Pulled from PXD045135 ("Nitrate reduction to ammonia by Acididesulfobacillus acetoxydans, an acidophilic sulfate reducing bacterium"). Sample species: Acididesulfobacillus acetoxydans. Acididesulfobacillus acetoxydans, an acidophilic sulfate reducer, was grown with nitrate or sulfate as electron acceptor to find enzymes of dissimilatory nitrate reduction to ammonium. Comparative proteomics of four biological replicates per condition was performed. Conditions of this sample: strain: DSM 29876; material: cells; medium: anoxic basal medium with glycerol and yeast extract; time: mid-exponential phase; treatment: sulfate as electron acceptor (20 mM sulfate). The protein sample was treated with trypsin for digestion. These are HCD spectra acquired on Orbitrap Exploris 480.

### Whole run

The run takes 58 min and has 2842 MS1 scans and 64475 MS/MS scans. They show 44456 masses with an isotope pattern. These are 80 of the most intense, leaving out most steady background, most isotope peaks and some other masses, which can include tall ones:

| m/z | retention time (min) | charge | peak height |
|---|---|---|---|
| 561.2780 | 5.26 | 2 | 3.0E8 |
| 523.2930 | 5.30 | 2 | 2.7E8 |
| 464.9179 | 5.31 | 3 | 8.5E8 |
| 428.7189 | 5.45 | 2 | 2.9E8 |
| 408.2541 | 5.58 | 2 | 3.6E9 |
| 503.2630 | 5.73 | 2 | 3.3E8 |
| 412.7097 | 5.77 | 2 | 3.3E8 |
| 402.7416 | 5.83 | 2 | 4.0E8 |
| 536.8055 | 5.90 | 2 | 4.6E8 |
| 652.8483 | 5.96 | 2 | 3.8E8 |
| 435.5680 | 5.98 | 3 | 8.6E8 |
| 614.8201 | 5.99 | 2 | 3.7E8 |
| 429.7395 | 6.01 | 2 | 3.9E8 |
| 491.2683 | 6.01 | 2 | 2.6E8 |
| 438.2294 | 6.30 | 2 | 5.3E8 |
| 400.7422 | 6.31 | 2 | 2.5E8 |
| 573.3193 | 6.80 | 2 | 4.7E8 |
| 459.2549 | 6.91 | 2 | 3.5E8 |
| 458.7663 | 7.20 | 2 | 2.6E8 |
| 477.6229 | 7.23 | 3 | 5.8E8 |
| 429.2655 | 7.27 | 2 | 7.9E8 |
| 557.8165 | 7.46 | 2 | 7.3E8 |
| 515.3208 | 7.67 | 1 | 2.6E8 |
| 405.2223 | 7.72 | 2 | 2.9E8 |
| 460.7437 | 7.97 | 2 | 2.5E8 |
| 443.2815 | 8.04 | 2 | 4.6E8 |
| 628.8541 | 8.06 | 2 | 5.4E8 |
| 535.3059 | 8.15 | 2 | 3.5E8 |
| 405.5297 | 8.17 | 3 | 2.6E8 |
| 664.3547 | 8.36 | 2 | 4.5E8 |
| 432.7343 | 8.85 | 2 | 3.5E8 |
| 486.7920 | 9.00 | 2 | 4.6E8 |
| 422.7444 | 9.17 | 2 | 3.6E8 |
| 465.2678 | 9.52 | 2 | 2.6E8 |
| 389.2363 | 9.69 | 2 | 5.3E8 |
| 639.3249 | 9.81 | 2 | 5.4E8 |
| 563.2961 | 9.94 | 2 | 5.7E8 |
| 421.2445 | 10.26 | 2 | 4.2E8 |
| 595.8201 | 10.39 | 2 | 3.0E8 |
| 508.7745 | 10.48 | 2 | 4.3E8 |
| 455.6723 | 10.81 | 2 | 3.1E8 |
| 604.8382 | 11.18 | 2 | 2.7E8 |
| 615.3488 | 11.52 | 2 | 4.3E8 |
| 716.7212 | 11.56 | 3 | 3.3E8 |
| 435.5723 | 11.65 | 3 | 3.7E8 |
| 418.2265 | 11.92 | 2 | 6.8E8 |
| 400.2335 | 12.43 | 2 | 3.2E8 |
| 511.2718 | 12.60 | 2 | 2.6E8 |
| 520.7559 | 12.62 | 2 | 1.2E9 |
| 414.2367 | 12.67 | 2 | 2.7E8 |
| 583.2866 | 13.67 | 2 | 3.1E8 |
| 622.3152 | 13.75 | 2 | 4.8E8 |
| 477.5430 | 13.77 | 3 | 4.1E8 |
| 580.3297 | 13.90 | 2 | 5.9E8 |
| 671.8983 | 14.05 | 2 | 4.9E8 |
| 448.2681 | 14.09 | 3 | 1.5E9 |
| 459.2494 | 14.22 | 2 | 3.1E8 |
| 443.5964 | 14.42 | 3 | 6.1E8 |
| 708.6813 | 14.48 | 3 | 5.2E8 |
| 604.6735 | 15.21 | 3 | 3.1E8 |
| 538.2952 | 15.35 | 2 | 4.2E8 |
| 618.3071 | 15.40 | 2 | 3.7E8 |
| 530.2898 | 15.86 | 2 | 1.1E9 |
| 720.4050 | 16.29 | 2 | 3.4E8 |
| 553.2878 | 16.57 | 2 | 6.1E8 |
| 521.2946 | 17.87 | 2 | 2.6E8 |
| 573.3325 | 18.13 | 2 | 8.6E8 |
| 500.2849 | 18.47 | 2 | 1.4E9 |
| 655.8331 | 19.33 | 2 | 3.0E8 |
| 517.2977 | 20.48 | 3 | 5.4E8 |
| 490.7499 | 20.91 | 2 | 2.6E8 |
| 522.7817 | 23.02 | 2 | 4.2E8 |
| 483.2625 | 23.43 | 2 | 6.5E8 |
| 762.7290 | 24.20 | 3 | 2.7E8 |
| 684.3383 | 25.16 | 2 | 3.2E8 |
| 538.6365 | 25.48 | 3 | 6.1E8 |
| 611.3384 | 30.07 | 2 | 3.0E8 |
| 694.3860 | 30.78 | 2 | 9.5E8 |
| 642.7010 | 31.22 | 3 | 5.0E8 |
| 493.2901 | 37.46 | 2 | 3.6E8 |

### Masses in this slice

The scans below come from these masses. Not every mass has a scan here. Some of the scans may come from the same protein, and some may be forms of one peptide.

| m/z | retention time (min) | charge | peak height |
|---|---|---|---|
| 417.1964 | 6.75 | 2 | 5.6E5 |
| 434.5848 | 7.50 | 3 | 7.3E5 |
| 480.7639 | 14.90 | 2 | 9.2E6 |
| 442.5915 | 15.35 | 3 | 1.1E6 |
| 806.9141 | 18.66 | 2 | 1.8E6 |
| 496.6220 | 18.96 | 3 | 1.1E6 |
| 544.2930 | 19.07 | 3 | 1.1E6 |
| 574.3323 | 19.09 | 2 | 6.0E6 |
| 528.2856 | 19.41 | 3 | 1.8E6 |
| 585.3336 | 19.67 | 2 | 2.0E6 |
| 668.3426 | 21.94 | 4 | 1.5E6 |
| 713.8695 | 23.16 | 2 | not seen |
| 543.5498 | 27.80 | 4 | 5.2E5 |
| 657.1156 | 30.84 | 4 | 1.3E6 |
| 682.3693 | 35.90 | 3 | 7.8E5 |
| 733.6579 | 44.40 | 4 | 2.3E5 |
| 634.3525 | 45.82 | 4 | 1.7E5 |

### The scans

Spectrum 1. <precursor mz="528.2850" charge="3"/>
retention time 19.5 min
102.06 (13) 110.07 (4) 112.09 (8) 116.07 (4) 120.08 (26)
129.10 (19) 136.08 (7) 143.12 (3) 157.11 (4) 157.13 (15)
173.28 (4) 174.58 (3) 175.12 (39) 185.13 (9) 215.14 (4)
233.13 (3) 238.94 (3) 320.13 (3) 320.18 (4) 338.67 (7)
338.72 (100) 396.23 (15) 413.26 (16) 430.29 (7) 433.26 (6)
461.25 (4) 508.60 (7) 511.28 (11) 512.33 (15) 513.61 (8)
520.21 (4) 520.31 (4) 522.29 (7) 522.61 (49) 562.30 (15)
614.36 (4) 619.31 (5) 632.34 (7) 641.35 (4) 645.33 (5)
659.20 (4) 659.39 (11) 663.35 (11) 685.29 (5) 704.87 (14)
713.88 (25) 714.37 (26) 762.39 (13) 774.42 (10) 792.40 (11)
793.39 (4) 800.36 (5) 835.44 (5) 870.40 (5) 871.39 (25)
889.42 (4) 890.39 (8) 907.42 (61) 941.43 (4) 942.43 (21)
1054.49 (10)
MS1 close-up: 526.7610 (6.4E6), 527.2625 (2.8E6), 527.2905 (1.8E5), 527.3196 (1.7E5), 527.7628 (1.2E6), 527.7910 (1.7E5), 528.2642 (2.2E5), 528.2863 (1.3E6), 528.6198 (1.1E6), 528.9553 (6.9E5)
Sequences that fit:
  RYLETEDFVVRR (very strong)
From: Cysteine synthase (DEACI_0293, A0A8S0X182)
Matched peaks: 175.12 y1+, 430.29 y3+, 338.72 y5++, 396.23 y6++, 511.28 y8++, 632.34 y10++, 713.88 y11++, 320.18 b2+, 433.26 b3+, 562.30 b4+, 663.35 b5+, 792.40 b6+, 907.42 b7+, 1054.49 b8+, 704.87 b11++, 157.11 y1-H2O+, 413.26 y3-NH3+, 512.33 y4-NH3+, 659.39 y5-NH3+, 774.42 y6-NH3+, 645.33 b5-H2O+, 889.42 b7-H2O+, 890.39 b7-NH3+, 522.29 parent-H2O+++, 522.61 parent-NH3+++, 102.06 Imm-E, 112.09 Imm-R-NH3, 120.08 Imm-F, 136.08 Imm-Y

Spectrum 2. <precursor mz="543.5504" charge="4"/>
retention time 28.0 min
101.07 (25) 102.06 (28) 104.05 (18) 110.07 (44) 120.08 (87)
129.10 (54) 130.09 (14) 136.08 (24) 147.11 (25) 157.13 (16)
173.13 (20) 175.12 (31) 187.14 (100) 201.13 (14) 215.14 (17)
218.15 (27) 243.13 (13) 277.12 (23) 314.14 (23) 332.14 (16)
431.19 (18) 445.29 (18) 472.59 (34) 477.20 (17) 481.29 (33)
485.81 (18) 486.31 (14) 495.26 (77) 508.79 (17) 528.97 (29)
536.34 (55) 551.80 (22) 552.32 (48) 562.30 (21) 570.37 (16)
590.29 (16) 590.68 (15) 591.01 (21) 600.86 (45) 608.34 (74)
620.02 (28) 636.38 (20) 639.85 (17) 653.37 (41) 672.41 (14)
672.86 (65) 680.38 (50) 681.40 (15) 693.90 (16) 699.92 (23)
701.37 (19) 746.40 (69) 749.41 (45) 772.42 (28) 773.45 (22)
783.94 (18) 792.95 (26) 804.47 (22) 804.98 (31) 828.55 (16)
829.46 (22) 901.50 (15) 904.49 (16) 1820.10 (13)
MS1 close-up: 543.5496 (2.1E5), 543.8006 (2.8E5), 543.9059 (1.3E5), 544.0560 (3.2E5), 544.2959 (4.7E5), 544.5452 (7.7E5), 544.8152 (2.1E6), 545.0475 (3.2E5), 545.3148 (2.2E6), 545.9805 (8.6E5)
Sequences that fit:
  NRPLAQFELLPNYRFHR (very strong)
From: Cysteine synthase (DEACI_0293, A0A8S0X182)
Matched peaks: 175.12 y1+, 495.26 y7++, 551.80 y8++, 608.34 y9++, 672.86 y10++, 746.40 y11++, 481.29 b4+, 552.32 b5+, 680.38 b6+, 101.07 Imm-Q, 102.06 Imm-E, 110.07 Imm-H, 120.08 Imm-F, 136.08 Imm-Y

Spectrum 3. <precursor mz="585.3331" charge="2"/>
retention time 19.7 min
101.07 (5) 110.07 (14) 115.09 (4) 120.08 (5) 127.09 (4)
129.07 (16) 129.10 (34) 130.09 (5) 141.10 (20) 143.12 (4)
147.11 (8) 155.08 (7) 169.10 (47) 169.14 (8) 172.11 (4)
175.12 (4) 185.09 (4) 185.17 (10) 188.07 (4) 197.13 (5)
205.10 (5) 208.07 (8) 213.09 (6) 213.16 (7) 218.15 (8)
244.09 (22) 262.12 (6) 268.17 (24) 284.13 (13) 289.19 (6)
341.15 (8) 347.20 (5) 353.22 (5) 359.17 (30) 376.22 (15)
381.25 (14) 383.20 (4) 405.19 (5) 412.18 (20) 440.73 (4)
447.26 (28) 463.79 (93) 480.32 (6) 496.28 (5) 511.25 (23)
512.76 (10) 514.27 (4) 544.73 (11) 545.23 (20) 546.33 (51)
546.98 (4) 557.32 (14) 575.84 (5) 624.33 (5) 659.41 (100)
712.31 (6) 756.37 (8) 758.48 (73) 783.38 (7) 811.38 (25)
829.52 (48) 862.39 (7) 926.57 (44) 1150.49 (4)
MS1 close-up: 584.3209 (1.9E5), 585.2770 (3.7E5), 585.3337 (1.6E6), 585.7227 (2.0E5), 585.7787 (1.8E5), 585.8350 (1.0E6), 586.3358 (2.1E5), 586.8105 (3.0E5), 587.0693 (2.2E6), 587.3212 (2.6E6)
Sequences that fit:
  AGDPAVLVASAAK (very strong)
From: UDP-glucose 4-epimerase (DEACI_2065, A0A8S0W821)
Matched peaks: 147.11 y1+, 218.15 y2+, 289.19 y3+, 376.22 y4+, 447.26 y5+, 546.33 y6+, 659.41 y7+, 758.48 y8+, 829.52 y9+, 926.57 y10+, 463.79 y10++, 129.07 b2+, 244.09 b3+, 341.15 b4+, 412.18 b5+, 511.25 b6+, 624.33 b7+, 129.10 y1-H2O+, 130.09 y1-NH3+, 101.07 a2+, 141.10 internal PA-CO, 169.10 internal PA, 185.09 internal DP-CO, 185.17 internal VL-CO, 213.09 internal DP, 213.16 internal VL, 268.17 internal PAV, 284.13 internal DPA, 381.25 internal PAVL, 383.20 internal DPAV, 480.32 internal PAVLV

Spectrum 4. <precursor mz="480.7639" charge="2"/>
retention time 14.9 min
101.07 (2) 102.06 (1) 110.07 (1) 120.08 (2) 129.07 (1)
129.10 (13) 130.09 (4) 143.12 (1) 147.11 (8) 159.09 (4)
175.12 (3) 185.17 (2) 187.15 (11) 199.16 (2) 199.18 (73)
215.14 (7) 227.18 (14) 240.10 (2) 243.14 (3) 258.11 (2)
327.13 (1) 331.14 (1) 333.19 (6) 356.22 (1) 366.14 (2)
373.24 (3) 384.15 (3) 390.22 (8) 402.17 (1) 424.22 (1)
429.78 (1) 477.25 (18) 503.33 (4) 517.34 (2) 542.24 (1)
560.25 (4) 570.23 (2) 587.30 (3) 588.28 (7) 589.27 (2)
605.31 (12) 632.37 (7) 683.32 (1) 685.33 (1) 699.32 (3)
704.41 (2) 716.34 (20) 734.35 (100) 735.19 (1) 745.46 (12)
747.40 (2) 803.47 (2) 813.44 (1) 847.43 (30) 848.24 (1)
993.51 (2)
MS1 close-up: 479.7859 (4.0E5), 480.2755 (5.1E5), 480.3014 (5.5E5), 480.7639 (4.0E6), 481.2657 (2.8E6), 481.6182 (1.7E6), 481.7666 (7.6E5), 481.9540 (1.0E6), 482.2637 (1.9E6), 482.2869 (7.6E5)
Sequences that fit:
  LIEQSGWK (very strong)
From: UDP-N-acetylenolpyruvoylglucosamine reductase (murB, A0A8S0XCW5)
Matched peaks: 147.11 y1+, 333.19 y2+, 390.22 y3+, 477.25 y4+, 605.31 y5+, 734.35 y6+, 847.43 y7+, 424.22 y7++, 227.18 b2+, 356.22 b3+, 129.10 y1-H2O+, 130.09 y1-NH3+, 587.30 y5-H2O+, 588.28 y5-NH3+, 716.34 y6-H2O+, 199.18 a2+, 215.14 internal IE-CO, 240.10 internal EQ-H2O, 243.14 internal IE, 258.11 internal EQ, 331.14 internal SGW, 402.17 internal EQSG, 101.07 Imm-Q, 102.06 Imm-E, 159.09 Imm-W

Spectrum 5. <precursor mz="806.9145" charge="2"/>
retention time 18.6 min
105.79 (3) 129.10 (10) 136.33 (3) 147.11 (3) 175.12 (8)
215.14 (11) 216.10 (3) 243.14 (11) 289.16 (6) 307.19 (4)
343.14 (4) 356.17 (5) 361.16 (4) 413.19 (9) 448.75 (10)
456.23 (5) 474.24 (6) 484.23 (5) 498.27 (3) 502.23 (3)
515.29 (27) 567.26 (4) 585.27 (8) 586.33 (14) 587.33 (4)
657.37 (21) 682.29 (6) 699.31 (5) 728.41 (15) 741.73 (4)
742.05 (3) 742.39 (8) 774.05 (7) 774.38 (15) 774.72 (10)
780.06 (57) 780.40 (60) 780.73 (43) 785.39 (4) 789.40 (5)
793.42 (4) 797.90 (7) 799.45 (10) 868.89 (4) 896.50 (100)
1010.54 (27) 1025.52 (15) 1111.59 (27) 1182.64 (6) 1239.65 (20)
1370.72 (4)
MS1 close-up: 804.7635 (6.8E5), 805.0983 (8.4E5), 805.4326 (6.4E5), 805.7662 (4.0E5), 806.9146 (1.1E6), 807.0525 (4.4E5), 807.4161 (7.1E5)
Sequences that fit:
  ELMGATNPAAAAPGSVR (very strong)
From: Nucleoside diphosphate kinase (ndk, A0A8S0X3A2)
Matched peaks: 175.12 y1+, 515.29 y5+, 586.33 y6+, 657.37 y7+, 728.41 y8+, 799.45 y9+, 896.50 y10+, 448.75 y10++, 1010.54 y11+, 1111.59 y12+, 1182.64 y13+, 1239.65 y14+, 742.39 y16++, 243.14 b2+, 502.23 b5+, 498.27 y5-NH3+, 356.17 b3-H2O+, 413.19 b4-H2O+, 484.23 b5-H2O+, 585.27 b6-H2O+, 699.31 b7-H2O+, 215.14 a2+, 474.24 a5+, 216.10 internal TN

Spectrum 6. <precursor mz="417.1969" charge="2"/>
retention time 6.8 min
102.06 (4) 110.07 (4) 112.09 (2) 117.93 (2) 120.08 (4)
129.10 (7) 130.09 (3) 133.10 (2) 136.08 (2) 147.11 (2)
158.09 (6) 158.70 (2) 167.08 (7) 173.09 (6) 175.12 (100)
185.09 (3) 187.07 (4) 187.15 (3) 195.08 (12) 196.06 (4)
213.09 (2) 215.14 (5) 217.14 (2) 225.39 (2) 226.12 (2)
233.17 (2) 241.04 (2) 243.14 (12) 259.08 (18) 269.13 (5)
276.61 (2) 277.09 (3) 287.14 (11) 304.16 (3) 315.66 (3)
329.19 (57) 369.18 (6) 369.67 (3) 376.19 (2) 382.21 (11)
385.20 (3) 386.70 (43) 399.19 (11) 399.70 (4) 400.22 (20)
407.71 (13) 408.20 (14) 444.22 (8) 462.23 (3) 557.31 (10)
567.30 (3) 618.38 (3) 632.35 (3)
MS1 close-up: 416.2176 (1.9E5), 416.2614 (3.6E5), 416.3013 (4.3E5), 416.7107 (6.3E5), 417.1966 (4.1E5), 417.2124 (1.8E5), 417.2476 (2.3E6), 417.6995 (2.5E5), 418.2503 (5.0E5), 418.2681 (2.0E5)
Sequences that fit:
  EM(ox)LDPGR (strong)
From: Cysteine synthase (DEACI_0293, A0A8S0X182)
Matched peaks: 175.12 y1+, 329.19 y3+, 444.22 y4+, 557.31 y5+, 277.09 b2+, 158.09 y1-NH3+, 213.09 b2-CH4SO+, 259.08 b2-H2O+, 102.06 a1+, 385.20 parent-CH4SO++, 112.09 Imm-R-NH3

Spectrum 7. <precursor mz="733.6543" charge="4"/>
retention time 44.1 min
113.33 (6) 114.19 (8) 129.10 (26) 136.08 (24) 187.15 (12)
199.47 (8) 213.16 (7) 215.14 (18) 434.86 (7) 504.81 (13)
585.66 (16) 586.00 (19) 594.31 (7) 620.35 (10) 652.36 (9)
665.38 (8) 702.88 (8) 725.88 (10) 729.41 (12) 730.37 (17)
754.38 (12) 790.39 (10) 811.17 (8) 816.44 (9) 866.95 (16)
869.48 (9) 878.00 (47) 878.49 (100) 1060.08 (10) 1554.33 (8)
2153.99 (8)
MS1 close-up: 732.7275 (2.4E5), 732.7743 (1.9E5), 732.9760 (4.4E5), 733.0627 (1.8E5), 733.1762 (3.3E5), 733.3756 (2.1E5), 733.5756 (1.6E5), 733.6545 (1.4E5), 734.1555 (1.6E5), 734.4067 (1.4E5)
Sequences that fit: unknown

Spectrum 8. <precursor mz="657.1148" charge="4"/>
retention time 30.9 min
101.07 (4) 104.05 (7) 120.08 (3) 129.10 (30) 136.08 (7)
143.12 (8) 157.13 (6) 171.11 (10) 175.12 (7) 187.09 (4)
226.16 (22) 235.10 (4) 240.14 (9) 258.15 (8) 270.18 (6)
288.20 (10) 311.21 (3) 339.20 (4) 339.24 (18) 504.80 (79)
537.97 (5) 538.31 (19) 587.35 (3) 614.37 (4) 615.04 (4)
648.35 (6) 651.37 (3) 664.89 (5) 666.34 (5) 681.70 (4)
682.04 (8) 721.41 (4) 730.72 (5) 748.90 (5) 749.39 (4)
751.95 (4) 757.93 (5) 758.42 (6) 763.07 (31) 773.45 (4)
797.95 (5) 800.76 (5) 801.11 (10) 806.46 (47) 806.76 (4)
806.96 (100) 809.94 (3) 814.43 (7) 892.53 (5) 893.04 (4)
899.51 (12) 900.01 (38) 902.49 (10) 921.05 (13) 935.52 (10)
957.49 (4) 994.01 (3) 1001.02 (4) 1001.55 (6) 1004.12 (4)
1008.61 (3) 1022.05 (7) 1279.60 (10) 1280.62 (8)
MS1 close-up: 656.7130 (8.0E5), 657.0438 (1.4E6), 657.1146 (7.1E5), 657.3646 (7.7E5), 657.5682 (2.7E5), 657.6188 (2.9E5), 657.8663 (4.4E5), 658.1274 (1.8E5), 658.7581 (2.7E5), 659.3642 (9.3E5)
Sequences that fit:
  PKIPFGPTYKEMLDPGRIAPEIR (strong)
From: Cysteine synthase (DEACI_0293, A0A8S0X182)
Matched peaks: 175.12 y1+, 288.20 y2+, 1008.61 y9+, 504.80 y9++, 748.90 y13++, 1022.05 y18++, 681.70 y18+++, 730.72 y19+++, 763.07 y20+++, 800.76 y21+++, 226.16 b2+, 339.24 b3+, 1001.55 b9+, 104.05 Imm-M, 120.08 Imm-F, 136.08 Imm-Y, 682.04 y18+++ isotope

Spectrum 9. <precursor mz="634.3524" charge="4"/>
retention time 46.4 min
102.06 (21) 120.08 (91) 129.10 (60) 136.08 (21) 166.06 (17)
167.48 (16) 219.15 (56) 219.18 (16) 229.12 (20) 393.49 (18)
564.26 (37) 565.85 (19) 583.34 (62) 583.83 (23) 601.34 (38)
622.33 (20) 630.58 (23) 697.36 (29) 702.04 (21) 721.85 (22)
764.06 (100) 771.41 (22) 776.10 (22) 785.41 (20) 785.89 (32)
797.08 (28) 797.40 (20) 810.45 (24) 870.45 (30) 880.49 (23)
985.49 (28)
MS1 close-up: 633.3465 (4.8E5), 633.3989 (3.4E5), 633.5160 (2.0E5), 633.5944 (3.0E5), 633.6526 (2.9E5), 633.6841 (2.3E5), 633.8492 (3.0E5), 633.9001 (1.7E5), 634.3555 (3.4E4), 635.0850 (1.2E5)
Sequences that fit: no peptide assigned

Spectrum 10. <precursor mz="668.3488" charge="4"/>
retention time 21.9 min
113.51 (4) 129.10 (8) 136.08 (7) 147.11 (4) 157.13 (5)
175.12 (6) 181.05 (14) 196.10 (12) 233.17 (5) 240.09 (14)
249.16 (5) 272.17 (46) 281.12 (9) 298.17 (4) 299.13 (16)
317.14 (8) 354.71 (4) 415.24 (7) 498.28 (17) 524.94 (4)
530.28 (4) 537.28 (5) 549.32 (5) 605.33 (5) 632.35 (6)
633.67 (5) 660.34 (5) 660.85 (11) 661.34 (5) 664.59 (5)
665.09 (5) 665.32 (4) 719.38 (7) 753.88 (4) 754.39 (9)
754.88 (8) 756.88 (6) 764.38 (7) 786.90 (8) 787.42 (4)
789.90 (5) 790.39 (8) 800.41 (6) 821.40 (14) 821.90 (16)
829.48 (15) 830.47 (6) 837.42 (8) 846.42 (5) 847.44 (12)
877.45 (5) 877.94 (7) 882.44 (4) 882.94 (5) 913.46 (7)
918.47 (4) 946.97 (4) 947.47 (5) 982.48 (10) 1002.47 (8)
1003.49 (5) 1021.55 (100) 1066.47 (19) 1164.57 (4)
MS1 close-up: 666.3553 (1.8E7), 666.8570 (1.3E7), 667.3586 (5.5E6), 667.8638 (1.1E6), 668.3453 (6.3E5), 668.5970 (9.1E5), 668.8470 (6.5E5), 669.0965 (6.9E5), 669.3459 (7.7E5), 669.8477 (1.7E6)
Sequences that fit:
  RAAAQPLAEANAGSVFRNPPGDYAAR (weak)
From: UDP-N-acetylenolpyruvoylglucosamine reductase (murB, A0A8S0XCW5), if the peptide is right
Matched peaks: 175.12 y1+, 846.42 y8+, 753.88 y14++, 498.28 b5+, 298.17 b6++, 354.71 b7++, 837.42 y16-H2O++, 136.08 Imm-Y

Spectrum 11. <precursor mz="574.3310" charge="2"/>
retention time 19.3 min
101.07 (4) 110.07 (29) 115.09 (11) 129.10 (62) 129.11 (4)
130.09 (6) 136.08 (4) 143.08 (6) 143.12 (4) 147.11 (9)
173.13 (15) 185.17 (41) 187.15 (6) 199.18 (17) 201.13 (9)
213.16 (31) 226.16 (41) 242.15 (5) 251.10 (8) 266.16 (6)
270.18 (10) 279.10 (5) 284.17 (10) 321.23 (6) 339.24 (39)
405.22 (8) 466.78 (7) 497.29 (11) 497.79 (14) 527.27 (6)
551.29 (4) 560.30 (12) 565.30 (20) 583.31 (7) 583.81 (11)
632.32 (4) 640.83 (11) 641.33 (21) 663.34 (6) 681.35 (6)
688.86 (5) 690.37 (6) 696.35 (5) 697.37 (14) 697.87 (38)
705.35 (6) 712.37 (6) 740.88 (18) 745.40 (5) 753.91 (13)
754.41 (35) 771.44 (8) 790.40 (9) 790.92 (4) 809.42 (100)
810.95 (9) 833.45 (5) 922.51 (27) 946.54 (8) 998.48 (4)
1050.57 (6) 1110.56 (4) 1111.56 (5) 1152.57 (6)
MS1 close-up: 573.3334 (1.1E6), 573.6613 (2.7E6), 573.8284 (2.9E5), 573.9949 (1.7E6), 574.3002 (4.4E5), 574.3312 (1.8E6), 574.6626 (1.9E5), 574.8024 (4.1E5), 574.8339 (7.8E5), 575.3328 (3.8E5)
Sequences that fit:
  PKIPFGPTYK (very strong)
From: Cysteine synthase (DEACI_0293, A0A8S0X182)
Matched peaks: 147.11 y1+, 565.30 y5+, 712.37 y6+, 809.42 y7+, 405.22 y7++, 922.51 y8+, 226.16 b2+, 339.24 b3+, 129.10 y1-H2O+, 130.09 y1-NH3+, 321.23 b3-H2O+, 136.08 Imm-Y

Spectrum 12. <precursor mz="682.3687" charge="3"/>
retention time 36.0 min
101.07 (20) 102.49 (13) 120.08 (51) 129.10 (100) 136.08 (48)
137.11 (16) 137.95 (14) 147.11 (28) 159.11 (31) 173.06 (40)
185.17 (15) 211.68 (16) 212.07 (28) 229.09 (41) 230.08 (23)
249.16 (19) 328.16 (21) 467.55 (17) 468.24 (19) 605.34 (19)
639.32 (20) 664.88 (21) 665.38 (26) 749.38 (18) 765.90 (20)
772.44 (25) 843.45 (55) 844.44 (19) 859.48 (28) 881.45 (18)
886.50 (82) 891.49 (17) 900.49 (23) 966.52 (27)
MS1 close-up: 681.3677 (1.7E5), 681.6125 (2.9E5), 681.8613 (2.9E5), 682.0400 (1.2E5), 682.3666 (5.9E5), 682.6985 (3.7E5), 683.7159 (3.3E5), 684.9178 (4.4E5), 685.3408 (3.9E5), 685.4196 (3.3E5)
Sequences that fit: no confident match

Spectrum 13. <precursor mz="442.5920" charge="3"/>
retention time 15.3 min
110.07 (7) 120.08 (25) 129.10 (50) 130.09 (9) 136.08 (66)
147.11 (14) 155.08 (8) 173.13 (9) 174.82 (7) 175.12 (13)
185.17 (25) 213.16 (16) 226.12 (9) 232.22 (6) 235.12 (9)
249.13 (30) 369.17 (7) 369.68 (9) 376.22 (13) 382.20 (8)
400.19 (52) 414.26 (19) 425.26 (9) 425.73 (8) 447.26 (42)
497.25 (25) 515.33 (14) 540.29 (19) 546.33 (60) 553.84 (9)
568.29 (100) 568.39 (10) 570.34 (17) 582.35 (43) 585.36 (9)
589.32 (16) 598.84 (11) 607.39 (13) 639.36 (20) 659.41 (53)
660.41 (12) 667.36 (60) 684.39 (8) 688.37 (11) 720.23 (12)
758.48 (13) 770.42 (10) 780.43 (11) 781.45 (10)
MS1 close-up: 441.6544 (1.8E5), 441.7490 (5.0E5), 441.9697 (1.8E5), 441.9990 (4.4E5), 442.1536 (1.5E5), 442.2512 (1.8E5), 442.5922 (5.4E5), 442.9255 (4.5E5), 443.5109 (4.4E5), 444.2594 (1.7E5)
Compared with scan 3, the neutral mass is about 156.10 Da heavier. The peaks in common include scan 3's y1+, y4+, y5+, y6+, y7+ and y8+. Moved by the same mass: that scan's b3+ to 400.19 (b4+ here), b4+ to 497.25 (b5+ here), b5+ to 568.29 (b6+ here), b6+ to 667.36 (b7+ here), b7+ to 780.43 (b8+ here).
Sequences that fit:
  RAGDPAVLVASAAK (very strong)
From: UDP-glucose 4-epimerase (DEACI_2065, A0A8S0W821)
Matched peaks: 147.11 y1+, 376.22 y4+, 447.26 y5+, 546.33 y6+, 659.41 y7+, 758.48 y8+, 400.19 b4+, 497.25 b5+, 249.13 b5++, 568.29 b6+, 667.36 b7+, 780.43 b8+, 129.10 y1-H2O+, 130.09 y1-NH3+, 382.20 b8-NH3++, 540.29 a6+, 639.36 a7+, 185.17 internal VL-CO, 213.16 internal VL

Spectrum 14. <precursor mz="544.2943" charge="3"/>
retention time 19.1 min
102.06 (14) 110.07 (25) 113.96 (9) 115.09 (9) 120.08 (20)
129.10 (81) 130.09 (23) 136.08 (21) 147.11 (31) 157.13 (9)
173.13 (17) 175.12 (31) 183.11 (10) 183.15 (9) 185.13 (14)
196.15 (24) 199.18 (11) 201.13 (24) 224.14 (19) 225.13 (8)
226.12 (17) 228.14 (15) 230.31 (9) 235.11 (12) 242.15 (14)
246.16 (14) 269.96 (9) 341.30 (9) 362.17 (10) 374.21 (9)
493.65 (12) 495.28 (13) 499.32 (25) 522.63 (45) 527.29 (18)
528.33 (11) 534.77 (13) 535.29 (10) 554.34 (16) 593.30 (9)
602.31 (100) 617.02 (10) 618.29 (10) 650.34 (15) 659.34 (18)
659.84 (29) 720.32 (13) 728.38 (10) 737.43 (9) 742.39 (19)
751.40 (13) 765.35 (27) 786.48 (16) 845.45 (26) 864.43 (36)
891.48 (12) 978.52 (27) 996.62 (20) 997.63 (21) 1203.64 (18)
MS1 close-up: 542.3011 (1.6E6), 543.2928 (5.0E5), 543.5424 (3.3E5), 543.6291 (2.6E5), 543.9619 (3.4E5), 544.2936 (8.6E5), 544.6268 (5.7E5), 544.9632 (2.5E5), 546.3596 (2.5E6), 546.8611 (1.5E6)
Sequences that fit:
  LSINPQSMQDKTLR (strong)
From: Coproporphyrinogen dehydrogenase HemZ (DEACI_2377, A0A8S0X5J4)
Matched peaks: 175.12 y1+, 891.48 y7+, 978.52 y8+, 1203.64 y10+, 602.31 y10++, 659.34 y11++, 201.13 b2+, 650.34 y11-H2O++, 183.11 b2-H2O+, 173.13 a2+

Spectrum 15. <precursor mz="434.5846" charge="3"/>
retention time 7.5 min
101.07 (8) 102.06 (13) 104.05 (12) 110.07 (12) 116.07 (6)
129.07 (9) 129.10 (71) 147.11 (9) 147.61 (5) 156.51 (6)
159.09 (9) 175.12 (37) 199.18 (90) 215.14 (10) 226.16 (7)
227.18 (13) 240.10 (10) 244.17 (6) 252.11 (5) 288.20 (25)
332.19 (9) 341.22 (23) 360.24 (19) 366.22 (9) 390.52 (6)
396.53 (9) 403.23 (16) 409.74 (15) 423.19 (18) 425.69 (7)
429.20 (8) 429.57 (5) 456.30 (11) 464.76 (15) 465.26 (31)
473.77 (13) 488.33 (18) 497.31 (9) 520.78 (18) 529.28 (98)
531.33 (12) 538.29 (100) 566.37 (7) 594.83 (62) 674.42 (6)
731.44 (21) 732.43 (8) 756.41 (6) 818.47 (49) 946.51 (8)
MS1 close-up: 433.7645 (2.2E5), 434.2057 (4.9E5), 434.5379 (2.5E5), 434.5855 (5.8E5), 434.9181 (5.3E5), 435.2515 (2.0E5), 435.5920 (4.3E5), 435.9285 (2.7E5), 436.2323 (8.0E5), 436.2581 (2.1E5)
Relative to scan 4, the neutral mass is about 341.22 Da heavier. Shared peaks include that scan's b2+. Moved by the same mass: scan 4's y1+ to 488.33 (y4+ here), y2+ to 674.42 (y5+ here), y3+ to 731.44 (y6+ here), y4+ to 818.47 (y7+ here), y5+ to 946.51 (y8+ here).
Sequences that fit:
  LIEQSGWKGKR (very strong)
From: UDP-N-acetylenolpyruvoylglucosamine reductase (murB, A0A8S0XCW5)
Matched peaks: 175.12 y1+, 360.24 y3+, 488.33 y4+, 674.42 y5+, 731.44 y6+, 366.22 y6++, 818.47 y7+, 409.74 y7++, 946.51 y8+, 473.77 y8++, 538.29 y9++, 594.83 y10++, 227.18 b2+, 464.76 y8-H2O++, 465.26 y8-NH3++, 529.28 y9-H2O++, 199.18 a2+, 101.07 Imm-Q, 102.06 Imm-E, 159.09 Imm-W

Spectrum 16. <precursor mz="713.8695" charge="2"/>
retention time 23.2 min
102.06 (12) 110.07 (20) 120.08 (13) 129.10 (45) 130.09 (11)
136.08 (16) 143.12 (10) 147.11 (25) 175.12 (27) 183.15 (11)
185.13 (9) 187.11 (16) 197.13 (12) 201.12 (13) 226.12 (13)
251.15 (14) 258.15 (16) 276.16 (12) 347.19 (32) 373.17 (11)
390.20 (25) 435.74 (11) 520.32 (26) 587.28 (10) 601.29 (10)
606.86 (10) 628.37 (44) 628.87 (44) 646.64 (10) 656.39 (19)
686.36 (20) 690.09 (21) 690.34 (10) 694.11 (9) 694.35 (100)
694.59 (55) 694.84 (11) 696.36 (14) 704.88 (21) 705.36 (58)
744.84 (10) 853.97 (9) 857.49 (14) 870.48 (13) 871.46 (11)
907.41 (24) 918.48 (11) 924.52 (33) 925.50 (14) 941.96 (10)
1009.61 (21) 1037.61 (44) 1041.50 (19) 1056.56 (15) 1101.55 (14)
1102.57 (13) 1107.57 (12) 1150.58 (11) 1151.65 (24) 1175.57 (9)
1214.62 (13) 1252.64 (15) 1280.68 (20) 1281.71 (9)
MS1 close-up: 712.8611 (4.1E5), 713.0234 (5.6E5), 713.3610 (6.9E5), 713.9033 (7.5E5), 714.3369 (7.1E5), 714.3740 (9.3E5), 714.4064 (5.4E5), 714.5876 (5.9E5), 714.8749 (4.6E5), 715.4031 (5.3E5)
Sequences that fit: unidentified

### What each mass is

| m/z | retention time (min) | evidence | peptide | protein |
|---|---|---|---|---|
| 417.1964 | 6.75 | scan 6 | EM(ox)LDPGR | Cysteine synthase (A0A8S0X182) |
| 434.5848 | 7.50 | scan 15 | LIEQSGWKGKR | murB |
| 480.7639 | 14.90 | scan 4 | LIEQSGWK | murB |
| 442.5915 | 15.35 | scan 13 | RAGDPAVLVASAAK | UDP-glucose 4-epimerase (A0A8S0W821) |
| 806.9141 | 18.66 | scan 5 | ELMGATNPAAAAPGSVR | ndk |
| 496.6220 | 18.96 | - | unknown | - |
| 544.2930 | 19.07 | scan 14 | LSINPQSMQDKTLR | Coproporphyrinogen dehydrogenase HemZ (A0A8S0X5J4) |
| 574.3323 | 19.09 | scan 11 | PKIPFGPTYK | Cysteine synthase (A0A8S0X182) |
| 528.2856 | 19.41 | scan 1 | RYLETEDFVVRR | Cysteine synthase (A0A8S0X182) |
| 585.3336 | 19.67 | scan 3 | AGDPAVLVASAAK | UDP-glucose 4-epimerase (A0A8S0W821) |
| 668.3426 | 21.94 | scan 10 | RAAAQPLAEANAGSVFRNPPGDYAAR (uncertain) | murB, if the peptide is right |
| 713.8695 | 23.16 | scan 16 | unknown | - |
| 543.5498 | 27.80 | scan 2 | NRPLAQFELLPNYRFHR | Cysteine synthase (A0A8S0X182) |
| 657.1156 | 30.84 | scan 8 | PKIPFGPTYKEMLDPGRIAPEIR | Cysteine synthase (A0A8S0X182) |
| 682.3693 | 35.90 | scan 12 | unknown | - |
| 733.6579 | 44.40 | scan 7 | unknown | - |
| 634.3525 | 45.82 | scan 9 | unknown | - |

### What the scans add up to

- Scans 1, 2, 6, 8 and 11: 5 peptides of Cysteine synthase (DEACI_0293, A0A8S0X182). These scans cover residues 2-24, 178-194 and 368-379 of its 450 residues.
- Scans 3 and 13: 2 peptides of UDP-glucose 4-epimerase (DEACI_2065, A0A8S0W821). These scans cover residues 281-294 of its 332 residues.
- Scans 4 and 15: 2 peptides of UDP-N-acetylenolpyruvoylglucosamine reductase (murB, A0A8S0XCW5). These scans cover residues 252-262 of its 320 residues. Scan 10 may belong here too.